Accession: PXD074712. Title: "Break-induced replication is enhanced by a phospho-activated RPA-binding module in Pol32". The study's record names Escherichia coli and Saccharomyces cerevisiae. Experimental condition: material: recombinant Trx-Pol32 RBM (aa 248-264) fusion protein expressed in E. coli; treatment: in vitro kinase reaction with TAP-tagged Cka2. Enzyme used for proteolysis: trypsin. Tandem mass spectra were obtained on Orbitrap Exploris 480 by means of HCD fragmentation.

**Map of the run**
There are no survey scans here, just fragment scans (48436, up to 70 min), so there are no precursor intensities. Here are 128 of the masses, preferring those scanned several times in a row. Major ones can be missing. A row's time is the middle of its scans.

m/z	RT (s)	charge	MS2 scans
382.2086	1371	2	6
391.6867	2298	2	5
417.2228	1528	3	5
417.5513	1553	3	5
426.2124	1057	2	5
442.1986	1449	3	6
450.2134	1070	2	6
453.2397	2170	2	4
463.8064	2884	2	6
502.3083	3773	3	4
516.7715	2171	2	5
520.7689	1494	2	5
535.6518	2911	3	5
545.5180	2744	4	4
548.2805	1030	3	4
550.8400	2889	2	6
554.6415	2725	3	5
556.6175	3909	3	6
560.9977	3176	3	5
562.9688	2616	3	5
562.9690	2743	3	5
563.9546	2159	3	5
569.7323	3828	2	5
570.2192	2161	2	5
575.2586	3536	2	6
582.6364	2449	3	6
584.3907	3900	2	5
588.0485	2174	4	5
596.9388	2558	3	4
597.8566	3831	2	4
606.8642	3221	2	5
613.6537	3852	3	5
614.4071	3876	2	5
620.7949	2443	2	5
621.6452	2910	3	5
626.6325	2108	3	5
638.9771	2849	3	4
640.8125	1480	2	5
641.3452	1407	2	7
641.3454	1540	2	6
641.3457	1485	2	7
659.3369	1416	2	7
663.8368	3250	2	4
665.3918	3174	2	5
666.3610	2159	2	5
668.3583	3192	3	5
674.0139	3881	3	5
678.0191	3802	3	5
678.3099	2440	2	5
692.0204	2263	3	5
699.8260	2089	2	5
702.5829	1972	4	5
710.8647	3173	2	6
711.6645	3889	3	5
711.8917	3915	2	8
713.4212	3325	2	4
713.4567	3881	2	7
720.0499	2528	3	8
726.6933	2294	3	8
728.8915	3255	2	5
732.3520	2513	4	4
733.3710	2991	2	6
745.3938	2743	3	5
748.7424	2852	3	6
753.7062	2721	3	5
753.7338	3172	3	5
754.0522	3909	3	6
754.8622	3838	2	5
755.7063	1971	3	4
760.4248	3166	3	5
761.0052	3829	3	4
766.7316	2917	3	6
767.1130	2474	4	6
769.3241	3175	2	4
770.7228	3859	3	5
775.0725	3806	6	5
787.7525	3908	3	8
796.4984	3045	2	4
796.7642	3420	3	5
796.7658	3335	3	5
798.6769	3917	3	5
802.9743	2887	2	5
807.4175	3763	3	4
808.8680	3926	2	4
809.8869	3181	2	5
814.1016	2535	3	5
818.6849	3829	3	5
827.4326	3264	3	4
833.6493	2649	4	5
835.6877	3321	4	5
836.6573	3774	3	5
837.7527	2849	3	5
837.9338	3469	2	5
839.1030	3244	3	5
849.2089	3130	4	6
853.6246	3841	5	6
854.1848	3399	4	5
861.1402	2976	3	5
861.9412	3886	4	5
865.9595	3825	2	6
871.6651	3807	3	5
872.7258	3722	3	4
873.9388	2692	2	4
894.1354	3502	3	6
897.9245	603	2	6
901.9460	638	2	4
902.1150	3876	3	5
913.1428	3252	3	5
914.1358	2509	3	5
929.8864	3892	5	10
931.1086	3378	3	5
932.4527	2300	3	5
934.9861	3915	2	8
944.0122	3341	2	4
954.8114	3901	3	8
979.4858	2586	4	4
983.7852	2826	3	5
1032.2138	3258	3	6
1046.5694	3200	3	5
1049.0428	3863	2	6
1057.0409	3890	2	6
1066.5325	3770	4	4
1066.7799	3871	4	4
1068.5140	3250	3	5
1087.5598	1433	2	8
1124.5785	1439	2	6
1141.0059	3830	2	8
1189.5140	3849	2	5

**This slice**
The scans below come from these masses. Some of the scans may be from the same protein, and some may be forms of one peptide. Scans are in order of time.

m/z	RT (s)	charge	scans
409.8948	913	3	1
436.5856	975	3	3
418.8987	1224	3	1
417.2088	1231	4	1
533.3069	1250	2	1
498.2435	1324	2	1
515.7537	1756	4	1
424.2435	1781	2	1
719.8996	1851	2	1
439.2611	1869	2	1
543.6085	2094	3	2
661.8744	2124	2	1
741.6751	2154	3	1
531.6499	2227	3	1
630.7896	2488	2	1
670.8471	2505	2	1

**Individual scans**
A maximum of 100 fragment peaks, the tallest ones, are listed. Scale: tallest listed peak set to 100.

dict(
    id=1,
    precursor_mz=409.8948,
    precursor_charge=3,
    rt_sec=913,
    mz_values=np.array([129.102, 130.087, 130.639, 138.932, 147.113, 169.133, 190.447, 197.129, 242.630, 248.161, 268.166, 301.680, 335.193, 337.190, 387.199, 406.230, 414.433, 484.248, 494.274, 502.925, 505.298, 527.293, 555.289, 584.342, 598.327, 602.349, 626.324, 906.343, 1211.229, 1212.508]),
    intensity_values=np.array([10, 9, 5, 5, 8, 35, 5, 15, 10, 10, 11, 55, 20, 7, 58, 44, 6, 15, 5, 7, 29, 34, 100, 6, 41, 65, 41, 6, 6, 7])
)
Proposed peptide: RTEPAAPVASTK
Probability correct: 0.99
Other candidates: none in contention
From: Cell division protein DamX (damX, Q8X826)
Peak annotations:
b5	555.289
y6	602.349
b3	387.199
y6^2+	301.680
y4	406.230
b6	626.324
a6	598.327
internal PV-CO	169.133
a5	527.293
y5	505.298
y3	335.193
b4	484.248
internal PV	197.129
internal APV	268.166
y1-H2O	129.102
y2	248.161
b4^2+	242.630
y1-NH3	130.087
y1	147.113
internal PAAP	337.190
y6-H2O	584.342

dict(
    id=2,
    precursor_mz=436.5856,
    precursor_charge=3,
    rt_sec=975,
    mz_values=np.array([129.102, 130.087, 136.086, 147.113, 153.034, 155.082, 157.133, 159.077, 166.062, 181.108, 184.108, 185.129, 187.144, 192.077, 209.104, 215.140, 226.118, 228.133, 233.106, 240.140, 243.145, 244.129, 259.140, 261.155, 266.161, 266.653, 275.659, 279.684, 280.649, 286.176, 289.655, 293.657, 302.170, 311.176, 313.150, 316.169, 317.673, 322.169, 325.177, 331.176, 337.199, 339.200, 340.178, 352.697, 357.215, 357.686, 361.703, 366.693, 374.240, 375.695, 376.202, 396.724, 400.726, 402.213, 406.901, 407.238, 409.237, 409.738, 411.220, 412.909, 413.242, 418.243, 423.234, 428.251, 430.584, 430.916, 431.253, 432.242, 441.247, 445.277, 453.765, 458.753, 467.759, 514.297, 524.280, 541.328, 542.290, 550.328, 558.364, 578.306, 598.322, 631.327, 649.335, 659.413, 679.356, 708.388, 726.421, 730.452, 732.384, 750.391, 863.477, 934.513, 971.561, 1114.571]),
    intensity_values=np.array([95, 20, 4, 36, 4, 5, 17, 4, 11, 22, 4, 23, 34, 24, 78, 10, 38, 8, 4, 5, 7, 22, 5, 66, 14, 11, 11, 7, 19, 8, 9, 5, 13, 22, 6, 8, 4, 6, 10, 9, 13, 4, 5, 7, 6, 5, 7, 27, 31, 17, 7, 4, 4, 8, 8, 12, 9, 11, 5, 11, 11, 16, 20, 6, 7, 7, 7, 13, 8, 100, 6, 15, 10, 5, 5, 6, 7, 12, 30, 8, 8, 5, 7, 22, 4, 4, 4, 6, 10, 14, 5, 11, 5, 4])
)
Proposed peptide: AHKPGSATIALNK
Probability correct: 0.99
Other candidates: none in contention
From: SsrA-binding protein (smpB, P0A834)
Peak annotations:
y4	445.277
y1-H2O	129.102
b2	209.104
y2	261.155
y1	147.113
internal TI-CO	187.144
y3	374.240
y5	558.364
b8-H2O^2+	366.693
internal IA	185.129
y6	659.413
y2-NH3	244.129
a2	181.108
b9-H2O^2+	423.234
y1-NH3	130.087
b6-H2O^2+	280.649
b8^2+	375.695
internal IA-CO	157.133
b10-H2O^2+	458.753
internal HK	266.161
b8	750.391
b9^2+	432.242
b3	337.199
y11^2+	550.328
y12^3+ 13C	413.242
b10	934.513
y12^3+	412.909
internal TI	215.140
b7^2+	325.177
b10^2+	467.759
b8-H2O	732.384
b6^2+	289.655
y8^2+	409.237
internal ATI	286.176
internal LN	228.133
b6	578.306
b7-H2O^2+	316.169
y5^2+	279.684
precursor-NH3^3+ 13C	431.253
y2-H2O	243.145
precursor-NH3^3+	430.916
b7	649.335
precursor-H2O^3+	430.584
y3-NH3	357.215
y4-NH3	428.251
internal PGSA	313.150
y5-NH3	541.328
y7	730.452
internal PG	155.082
y10	971.561
b7-H2O	631.327
b9	863.477
y8-NH3^2+	400.726
internal SA	159.077

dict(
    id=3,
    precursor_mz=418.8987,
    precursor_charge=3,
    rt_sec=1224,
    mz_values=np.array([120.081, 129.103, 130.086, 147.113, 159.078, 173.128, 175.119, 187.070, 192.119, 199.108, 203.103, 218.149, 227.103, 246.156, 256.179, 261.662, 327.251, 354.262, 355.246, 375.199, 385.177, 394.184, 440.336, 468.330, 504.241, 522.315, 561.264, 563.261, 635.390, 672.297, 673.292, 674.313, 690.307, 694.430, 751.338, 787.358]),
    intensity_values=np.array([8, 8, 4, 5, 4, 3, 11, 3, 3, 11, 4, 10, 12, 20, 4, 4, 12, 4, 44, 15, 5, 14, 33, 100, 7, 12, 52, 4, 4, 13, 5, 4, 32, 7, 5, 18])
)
Proposed peptide: RVVLPEGEEAR
Probability correct: 0.99
Other candidates: none in contention
From: NADP-dependent malic enzyme (maeB, P76558)
Peak annotations:
b4	468.330
y5	561.264
b3	355.246
a4	440.336
y6	690.307
y2	246.156
y7	787.358
y3	375.199
y7^2+	394.184
y6-H2O	672.297
a3	327.251
internal PE	227.103
internal PE-CO	199.108
y1	175.119
b2-NH3^2+	120.081
b6	694.430
y4	504.241
y7-H2O^2+	385.177
b2	256.179
internal EG-CO	159.078
internal EG	187.070

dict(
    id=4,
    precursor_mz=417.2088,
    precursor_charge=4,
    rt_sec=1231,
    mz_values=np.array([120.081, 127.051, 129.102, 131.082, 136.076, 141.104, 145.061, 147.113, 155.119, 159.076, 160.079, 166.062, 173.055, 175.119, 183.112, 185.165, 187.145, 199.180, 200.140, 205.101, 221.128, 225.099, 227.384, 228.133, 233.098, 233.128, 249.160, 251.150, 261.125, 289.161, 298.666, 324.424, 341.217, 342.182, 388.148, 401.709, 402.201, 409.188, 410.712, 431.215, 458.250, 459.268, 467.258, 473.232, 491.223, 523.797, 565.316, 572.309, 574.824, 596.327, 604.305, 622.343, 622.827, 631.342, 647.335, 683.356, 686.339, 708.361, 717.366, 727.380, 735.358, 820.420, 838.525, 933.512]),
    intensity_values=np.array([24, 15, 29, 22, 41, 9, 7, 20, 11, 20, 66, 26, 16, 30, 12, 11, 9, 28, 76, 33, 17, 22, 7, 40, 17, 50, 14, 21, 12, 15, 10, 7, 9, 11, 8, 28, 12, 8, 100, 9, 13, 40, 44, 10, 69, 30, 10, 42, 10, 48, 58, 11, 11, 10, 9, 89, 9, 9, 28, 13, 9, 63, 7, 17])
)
Proposed peptide: MTGDNTLIHSHGINR
Probability correct: 0.99
Other candidates: none in contention
From: Hydrogenase-2 small chain (hybO, P69743)
Peak annotations:
y7^2+	410.712
y6	683.356
internal IN-CO	200.140
y7	820.420
y5	596.327
y8^2+	467.258
y4	459.268
internal IN	228.133
a2	205.101
y9^2+	523.797
y1	175.119
y7-H2O^2+	401.709
y13^2+	717.366
internal HS	225.099
internal TG-CO	131.082
internal IH	251.150
internal TG	159.076
y8	933.512
b2	233.098
internal GD	173.055
y2	289.161
y8-H2O^2+	458.250
y7-NH3^2+	402.201
y11-H2O^2+	622.343
y11-NH3^2+	622.827
y6^2+	342.182
y5^2+	298.666
y11^2+	631.342
y10-H2O^2+	565.316
y13-H2O^2+	708.361
internal TGDN	388.148
internal GD-CO	145.061

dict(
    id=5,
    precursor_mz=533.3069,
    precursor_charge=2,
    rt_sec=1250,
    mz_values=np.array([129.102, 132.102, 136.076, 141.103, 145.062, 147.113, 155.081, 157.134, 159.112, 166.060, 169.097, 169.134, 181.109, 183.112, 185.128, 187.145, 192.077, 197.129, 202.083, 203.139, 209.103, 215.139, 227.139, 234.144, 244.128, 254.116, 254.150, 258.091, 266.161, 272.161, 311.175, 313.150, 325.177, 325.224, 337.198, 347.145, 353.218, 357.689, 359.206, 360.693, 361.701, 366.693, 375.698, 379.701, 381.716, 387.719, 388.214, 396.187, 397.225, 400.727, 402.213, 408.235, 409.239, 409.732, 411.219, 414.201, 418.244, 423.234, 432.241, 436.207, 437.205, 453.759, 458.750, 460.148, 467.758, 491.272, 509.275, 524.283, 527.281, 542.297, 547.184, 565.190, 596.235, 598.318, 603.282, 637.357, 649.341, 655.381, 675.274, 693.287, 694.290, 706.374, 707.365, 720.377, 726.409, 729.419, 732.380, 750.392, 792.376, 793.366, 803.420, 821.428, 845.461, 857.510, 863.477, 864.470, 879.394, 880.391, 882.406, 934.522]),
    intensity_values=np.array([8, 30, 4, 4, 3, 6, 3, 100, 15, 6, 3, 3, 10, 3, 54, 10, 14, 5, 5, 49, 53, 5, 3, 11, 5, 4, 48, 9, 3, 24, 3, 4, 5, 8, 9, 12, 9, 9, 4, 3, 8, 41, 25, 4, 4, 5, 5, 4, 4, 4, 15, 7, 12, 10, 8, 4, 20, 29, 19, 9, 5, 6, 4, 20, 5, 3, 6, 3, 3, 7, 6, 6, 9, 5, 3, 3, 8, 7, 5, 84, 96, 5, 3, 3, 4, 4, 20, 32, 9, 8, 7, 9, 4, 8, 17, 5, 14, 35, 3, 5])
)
Relative to scan 2, the neutral mass is about 242.14 Da lighter. Recurring here: that scan's b3, b7, b7^2+, b8, b8^2+, b9, b9^2+ and b10^2+. Shifted by that mass: that scan's y3 to 132.102 (y1 here), y4 to 203.139 (y2 here), y10 to 729.419 (y8 here).
Proposed peptide: AHKPGSATIAL
Probability correct: 0.99
Other candidates: none in contention
From: SsrA-binding protein (smpB, P0A834)
Peak annotations:
y2-H2O	185.128
b2	209.103
y2	203.139
b8-H2O^2+	366.693
b8	750.392
y1	132.102
b9-H2O^2+	423.234
b8^2+	375.698
b8-H2O	732.380
b9^2+	432.241
b9	863.477
a2	181.109
b3	337.198
y9	857.510
b7	649.341
b7^2+	325.177
b10^2+	467.758
y8	729.419
internal PGSAT	414.201
b9-H2O	845.461
b10-H2O^2+	458.750
internal PGSA	313.150
internal PGSATI	527.281
b5	491.272

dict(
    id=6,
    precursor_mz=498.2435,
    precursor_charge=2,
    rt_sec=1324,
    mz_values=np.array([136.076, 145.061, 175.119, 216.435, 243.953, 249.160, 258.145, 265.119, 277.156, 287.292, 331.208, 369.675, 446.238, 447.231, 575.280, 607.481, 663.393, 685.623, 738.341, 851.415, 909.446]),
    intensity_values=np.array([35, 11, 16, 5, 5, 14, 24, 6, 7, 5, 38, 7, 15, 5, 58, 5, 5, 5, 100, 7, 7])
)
Proposed peptide: SGLYEDGVR
Probability correct: 0.99
Other candidates: none in contention
From: 4-hydroxy-3-methylbut-2-en-1-yl diphosphate synthase (flavodoxin) (ispG, P62622)
Peak annotations:
y6	738.341
y5	575.280
y3	331.208
imm(Y)	136.076
b3	258.145
y1	175.119
y4	446.238
internal LY-CO	249.160
b2	145.061
internal LY	277.156
y7	851.415
y6^2+	369.675

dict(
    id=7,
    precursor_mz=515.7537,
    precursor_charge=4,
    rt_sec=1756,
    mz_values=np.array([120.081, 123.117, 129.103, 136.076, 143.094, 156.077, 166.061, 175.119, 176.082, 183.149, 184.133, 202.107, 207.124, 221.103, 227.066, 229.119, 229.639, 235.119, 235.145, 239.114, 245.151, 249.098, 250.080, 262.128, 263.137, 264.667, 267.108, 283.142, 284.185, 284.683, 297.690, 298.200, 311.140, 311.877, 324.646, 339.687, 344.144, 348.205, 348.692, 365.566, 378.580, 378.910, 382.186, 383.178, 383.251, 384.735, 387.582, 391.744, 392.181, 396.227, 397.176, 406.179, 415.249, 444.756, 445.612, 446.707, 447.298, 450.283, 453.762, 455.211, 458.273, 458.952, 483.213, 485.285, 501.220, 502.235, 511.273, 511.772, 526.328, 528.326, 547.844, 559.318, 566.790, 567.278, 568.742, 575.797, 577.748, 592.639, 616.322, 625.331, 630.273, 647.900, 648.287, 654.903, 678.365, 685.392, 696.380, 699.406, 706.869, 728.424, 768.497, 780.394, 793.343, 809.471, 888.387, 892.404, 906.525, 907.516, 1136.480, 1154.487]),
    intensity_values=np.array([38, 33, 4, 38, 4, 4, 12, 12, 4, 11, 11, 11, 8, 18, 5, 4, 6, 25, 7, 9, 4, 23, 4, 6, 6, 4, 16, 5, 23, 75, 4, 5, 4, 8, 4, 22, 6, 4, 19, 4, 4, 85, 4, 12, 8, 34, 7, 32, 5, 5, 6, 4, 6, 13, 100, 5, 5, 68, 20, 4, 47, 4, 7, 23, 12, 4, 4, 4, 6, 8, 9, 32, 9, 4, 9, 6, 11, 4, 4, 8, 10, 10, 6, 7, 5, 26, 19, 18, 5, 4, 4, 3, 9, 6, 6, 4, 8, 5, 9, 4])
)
Proposed peptide: EHPHFYVEDPLHTPSVR
Probability correct: 0.99
Other candidates: none in contention
From: Phosphopantothenoylcysteine decarboxylase subunit VHS3 (VHS3, Q08438, Saccharomyces cerevisiae)
Peak annotations:
y4	458.273
imm(Y)	136.076
imm(F)	120.081
y5	559.318
b2-H2O	249.098
y6-H2O^2+	339.687
y8^2+	453.762
y6	696.380
y6^2+	348.692
b2	267.108
y8-H2O^2+	444.756
y1	175.119
b4	501.220
b9^2+	577.748
b5-H2O	630.273
b9-H2O^2+	568.742
b9-H2O	1136.480
b6-H2O	793.343
a2	239.114
y10-H2O^2+	566.790
y11^2+	625.331
y8	906.525
b4-H2O	483.213
y7	809.471
b6-H2O^2+	397.176
y4^2+	229.639
y10^2+	575.797
internal VED	344.144
b5	648.287
y7-H2O^2+	396.227
y6-H2O	678.365
internal YVE	392.181
y12^2+	706.869
b7-H2O^2+	446.707
b6^2+	406.179
internal EDPL	455.211
y11-H2O^2+	616.322
b9	1154.487
y9^2+ 13C	511.772
internal PHF	382.186
b7-H2O	892.404
y9^2+	511.273
internal PLH	348.205
b5^2+	324.646
y13^2+	780.394

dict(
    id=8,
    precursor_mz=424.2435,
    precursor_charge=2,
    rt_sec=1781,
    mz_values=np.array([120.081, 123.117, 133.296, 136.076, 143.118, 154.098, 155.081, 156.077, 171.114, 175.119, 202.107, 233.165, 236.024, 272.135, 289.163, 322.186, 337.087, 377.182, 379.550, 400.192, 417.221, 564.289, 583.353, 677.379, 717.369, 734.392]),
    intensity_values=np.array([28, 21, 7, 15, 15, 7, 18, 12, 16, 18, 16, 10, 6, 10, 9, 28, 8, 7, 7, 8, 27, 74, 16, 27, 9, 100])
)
Proposed peptide: LGLFQNR
Probability correct: 0.99
Other candidates: none in contention
From: NADH-quinone oxidoreductase subunit H (nuoH, P0AFD5)
Peak annotations:
y6	734.392
y4	564.289
imm(F)	120.081
y3	417.221
y5	677.379
y1	175.119
b2	171.114
a2	143.118
y2-NH3	272.135
y6-NH3	717.369
y2	289.163
y3-NH3	400.192

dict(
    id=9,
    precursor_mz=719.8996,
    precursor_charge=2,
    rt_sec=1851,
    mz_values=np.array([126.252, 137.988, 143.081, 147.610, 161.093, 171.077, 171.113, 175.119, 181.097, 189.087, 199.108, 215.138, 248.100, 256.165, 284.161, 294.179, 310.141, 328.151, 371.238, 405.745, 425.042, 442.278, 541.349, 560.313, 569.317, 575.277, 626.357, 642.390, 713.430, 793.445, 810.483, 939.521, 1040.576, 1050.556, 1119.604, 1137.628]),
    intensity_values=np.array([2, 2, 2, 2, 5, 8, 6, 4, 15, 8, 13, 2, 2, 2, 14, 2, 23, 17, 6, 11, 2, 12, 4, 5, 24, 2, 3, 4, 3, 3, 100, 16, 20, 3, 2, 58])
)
Proposed peptide: STLPTEPATVAPVR
Probability correct: 0.99
Other candidates: none in contention
From: Cell division protein DamX (damX, Q8X826)
Peak annotations:
y8	810.483
y11	1137.628
y11^2+	569.317
internal PTE-H2O	310.141
y10	1040.576
internal PTE	328.151
y9	939.521
internal PT-H2O	181.097
b3-H2O	284.161
internal PT	199.108
y4	442.278
y8^2+	405.745
b2	189.087
b2-H2O	171.077
internal VA	171.113
y3	371.238
a2	161.093
y11-H2O^2+	560.313
y1	175.119
y5	541.349
y6	642.390
y7	713.430
b11-H2O	1050.556
internal TL	215.138

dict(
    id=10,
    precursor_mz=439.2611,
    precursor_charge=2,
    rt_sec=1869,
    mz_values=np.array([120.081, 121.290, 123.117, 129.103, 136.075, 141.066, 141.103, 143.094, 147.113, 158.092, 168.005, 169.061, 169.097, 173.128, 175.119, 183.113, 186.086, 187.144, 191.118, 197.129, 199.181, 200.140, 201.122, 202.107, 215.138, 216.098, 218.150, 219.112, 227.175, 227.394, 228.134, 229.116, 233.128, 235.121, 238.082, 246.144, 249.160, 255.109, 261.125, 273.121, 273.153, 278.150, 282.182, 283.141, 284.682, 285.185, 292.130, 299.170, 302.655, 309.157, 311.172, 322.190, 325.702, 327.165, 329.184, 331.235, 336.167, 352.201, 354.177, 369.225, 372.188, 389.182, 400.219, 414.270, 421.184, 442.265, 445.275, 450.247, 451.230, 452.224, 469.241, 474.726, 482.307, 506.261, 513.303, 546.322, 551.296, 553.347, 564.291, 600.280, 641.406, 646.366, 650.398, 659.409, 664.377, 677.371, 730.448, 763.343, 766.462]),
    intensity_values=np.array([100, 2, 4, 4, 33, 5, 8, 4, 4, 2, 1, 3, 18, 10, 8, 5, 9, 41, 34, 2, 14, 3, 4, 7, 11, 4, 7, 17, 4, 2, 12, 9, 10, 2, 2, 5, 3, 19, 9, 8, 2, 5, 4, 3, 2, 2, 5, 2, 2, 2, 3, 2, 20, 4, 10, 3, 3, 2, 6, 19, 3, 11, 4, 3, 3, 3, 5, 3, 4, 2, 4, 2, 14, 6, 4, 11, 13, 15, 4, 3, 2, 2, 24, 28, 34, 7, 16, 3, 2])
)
Proposed peptide: FALTNIAK
Probability correct: 0.99
Other candidates: none in contention
From: a variant or close relative of Altronate dehydratase (uxaA, P42604)
Peak annotations:
imm(F)	120.081
a2	191.118
y6	659.409
b2	219.112
y7	730.448
y5	546.322
internal LTN	329.184
y2	218.150
y4	445.275
internal ALTN	400.219
y1	147.113
y1-H2O	129.103
y2-NH3	201.122
y3	331.235
internal LTNI	442.265
y2-H2O	200.140
internal LTN-H2O	311.172
y6-H2O	641.406
internal NIA	299.170

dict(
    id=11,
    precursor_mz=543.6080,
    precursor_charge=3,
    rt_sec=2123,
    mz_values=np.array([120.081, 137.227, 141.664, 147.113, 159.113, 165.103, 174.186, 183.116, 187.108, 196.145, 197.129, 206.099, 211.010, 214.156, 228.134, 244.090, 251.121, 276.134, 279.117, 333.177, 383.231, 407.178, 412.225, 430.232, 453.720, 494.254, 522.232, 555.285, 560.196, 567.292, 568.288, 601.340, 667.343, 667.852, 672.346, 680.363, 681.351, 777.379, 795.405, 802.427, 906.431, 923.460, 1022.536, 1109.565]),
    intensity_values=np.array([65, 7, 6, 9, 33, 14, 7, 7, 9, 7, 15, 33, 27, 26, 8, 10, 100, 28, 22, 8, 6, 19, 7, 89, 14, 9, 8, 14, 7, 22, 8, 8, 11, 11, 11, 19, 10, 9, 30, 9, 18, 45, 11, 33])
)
Proposed peptide: MFQLSVQDIHPGEK
Probability correct: 0.99
Other candidates: none in contention
From: Multiphosphoryl transfer protein (fruB, P69812)
Peak annotations:
a2	251.121
y4	430.232
imm(F)	120.081
y8	923.460
internal SV-CO	159.113
y10	1109.565
y7	795.405
internal FQ	276.134
y5	567.292
b2	279.117
b3	407.178
y8-NH3	906.431
y10^2+	555.285
y8-NH3^2+	453.720
y9	1022.536
y12-NH3^2+	667.343
internal SV	187.108
y1	147.113
internal VQ	228.134
y3	333.177
y4-H2O	412.225

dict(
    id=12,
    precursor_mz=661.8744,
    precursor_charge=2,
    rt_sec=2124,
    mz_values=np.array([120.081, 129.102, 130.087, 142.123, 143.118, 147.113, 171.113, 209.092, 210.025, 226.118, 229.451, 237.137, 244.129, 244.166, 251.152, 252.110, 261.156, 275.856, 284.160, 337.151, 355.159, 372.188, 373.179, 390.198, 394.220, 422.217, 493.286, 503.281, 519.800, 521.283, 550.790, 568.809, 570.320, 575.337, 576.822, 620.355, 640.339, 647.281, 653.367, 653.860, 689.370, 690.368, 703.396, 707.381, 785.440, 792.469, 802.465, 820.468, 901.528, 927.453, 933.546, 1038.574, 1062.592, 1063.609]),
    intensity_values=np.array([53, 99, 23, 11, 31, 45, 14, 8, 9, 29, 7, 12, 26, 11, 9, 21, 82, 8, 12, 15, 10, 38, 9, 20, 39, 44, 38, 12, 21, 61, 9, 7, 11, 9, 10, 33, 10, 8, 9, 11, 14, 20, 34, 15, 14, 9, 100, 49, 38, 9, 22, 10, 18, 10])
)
Proposed peptide: GLNHVVSLIENK
Probability correct: 0.99
Other candidates: none in contention
From: Large ribosomal subunit protein eL8B (RPL8B, P29453, Saccharomyces cerevisiae)
Peak annotations:
y7	802.465
y1-H2O	129.102
y2	261.156
b5	521.283
b8	820.468
y1	147.113
b4	422.217
a4	394.220
y8	901.528
y3-H2O	372.188
a5	493.286
y6	703.396
b6	620.355
a2	143.118
y2-NH3	244.129
y1-NH3	130.087
b9	933.546
internal NH	252.110
y9^2+	519.800
y3	390.198
b10	1062.592
b7	707.381
b7-H2O	689.370
b2	171.113
y7-NH3	785.440
y4	503.281
internal HV	237.137
y10^2+	576.822
precursor-NH3^2+	653.367
a8	792.469

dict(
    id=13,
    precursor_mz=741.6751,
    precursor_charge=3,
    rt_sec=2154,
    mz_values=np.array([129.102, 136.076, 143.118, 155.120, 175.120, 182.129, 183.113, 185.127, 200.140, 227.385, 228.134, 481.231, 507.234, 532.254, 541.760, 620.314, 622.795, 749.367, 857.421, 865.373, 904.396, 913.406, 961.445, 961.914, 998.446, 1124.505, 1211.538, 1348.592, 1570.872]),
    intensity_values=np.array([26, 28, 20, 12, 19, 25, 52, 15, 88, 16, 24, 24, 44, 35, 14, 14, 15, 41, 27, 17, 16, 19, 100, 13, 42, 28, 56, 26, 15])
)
Proposed peptide: QVGLENYAHSYPDELSGGMR
Probability correct: 0.99
Other candidates: none in contention
From: Glycine betaine/proline betaine transport system ATP-binding protein ProV (proV, P14175)
Peak annotations:
y9	961.445
a2	200.140
y11	1211.538
y5	507.234
y18^2+	998.446
y7	749.367
y10	1124.505
imm(Y)	136.076
b8-H2O	857.421
y12	1348.592
b2	228.134
y9^2+	481.231
y1	175.120
y16^2+	913.406
y16-H2O^2+	904.396
b11-H2O^2+	622.795
y6	620.314

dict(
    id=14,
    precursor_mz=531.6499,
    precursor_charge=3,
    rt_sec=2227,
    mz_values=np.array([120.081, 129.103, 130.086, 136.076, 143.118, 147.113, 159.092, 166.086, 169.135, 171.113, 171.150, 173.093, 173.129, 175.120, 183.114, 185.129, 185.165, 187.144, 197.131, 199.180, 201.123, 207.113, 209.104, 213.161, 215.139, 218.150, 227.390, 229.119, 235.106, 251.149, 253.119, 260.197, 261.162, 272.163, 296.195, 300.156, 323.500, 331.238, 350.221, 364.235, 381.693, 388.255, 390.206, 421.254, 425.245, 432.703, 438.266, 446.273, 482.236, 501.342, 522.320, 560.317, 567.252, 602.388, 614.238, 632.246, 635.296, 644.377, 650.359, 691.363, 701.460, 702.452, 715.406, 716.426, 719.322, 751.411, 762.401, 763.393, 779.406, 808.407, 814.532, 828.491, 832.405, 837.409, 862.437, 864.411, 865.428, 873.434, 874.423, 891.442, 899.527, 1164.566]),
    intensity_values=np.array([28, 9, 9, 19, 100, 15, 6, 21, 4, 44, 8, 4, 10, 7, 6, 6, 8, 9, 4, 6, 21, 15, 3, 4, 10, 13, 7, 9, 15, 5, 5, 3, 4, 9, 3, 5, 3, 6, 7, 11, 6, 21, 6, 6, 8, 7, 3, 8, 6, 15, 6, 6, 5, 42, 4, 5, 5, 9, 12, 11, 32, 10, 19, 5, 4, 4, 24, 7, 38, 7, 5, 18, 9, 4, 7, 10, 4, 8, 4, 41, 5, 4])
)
Proposed peptide: VLHATQELVTLGLAK
Probability correct: 0.99
Other candidates: none in contention
From: NADP-dependent malic enzyme (maeB, P76558)
Peak annotations:
y6	602.388
b7	779.406
y7	701.460
y4	388.255
y2-NH3	201.123
b14-NH3^2+	715.406
y5	501.342
y1	147.113
y2	218.150
b6	650.359
internal TLG	272.163
y1-H2O	129.103
y1-NH3	130.086
a2	185.165
b3	350.221
b4	421.254
b7-NH3^2+	381.693
y3	331.238
b7^2+	390.206
y8	814.532
b2	213.161
a7	751.411

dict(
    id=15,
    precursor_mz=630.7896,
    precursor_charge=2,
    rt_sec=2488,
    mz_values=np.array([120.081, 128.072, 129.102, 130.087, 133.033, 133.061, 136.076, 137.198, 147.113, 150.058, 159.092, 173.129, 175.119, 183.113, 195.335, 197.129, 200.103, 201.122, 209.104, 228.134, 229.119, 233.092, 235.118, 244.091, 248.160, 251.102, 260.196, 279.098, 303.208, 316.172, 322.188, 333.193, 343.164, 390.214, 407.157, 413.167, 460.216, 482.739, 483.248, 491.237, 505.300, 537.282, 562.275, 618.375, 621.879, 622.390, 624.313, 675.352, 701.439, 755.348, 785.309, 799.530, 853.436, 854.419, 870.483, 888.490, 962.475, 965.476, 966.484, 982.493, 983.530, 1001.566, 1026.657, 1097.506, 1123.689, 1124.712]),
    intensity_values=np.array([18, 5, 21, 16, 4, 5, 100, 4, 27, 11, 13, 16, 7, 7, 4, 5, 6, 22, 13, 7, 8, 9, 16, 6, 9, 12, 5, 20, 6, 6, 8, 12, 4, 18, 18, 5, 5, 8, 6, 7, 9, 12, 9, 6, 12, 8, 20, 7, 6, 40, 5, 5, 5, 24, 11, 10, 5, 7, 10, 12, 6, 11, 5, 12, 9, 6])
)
Proposed peptide: YDQVMSFGWK
Probability correct: 0.99
Other candidates: none in contention
From: NADH-quinone oxidoreductase subunit H (nuoH, P0AFD5)
Peak annotations:
imm(Y)	136.076
y6	755.348
y1	147.113
y7	854.419
y1-H2O	129.102
b2	279.098
y5	624.313
b3	407.157
imm(F)	120.081
y3	390.214
y1-NH3	130.087
imm(W)	159.092
y9	1097.506
y8	982.493
a2	251.102
y2	333.193
y4	537.282
y8-H2O^2+	482.739
internal QV	228.134
y2-NH3	316.172
internal DQ	244.091
internal DQV	343.164

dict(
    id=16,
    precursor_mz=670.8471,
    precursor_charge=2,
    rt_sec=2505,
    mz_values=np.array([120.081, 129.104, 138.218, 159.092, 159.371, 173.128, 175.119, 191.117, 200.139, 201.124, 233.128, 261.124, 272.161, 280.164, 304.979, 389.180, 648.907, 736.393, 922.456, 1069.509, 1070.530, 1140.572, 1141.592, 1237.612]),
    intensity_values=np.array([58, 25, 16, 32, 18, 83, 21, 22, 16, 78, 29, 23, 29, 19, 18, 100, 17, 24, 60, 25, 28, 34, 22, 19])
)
Proposed peptide: SLAFGEADYIVR
Probability correct: 0.90
Other candidates: none in contention
From: Putative transposase InsL for insertion sequence element IS186A (insL1, P0CF91)
Peak annotations:
a2	173.128
b2	201.124
y8	922.456
imm(F)	120.081
y10	1140.572
b3	272.161
y6	736.393
y1	175.119

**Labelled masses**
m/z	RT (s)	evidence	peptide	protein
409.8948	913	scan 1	RTEPAAPVASTK	damX
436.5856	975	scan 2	AHKPGSATIALNK	smpB
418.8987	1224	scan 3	RVVLPEGEEAR	maeB
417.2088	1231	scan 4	MTGDNTLIHSHGINR	hybO
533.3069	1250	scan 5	AHKPGSATIAL	smpB
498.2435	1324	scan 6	SGLYEDGVR	ispG
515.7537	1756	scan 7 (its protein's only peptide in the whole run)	EHPHFYVEDPLHTPSVR	VHS3 (rests on one peptide)
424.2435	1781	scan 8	LGLFQNR	nuoH
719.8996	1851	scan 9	STLPTEPATVAPVR	damX
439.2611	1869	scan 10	FALTNIAK	a variant or close relative of uxaA
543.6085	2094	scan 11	MFQLSVQDIHPGEK	fruB
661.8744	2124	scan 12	GLNHVVSLIENK	RPL8B
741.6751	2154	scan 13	QVGLENYAHSYPDELSGGMR	proV
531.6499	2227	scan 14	VLHATQELVTLGLAK	maeB
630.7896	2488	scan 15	YDQVMSFGWK	nuoH
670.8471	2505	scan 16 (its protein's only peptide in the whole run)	SLAFGEADYIVR	insL1 (rests on one peptide)

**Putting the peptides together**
- Scans 1 and 9: 2 peptides of Cell division protein DamX (damX, Q8X826). These scans cover residues 221-234 and 285-296 of its 428 residues.
- Scans 2 and 5: 2 peptides of SsrA-binding protein (smpB, P0A834). These scans cover residues 6-18 of its 160 residues.
- Scans 3 and 14: 2 peptides of NADP-dependent malic enzyme (maeB, P76558). These scans cover residues 444-469 of its 759 residues.
- Scans 8 and 15: 2 peptides of NADH-quinone oxidoreductase subunit H (nuoH, P0AFD5). These scans cover residues 40-46 and 294-303 of its 325 residues.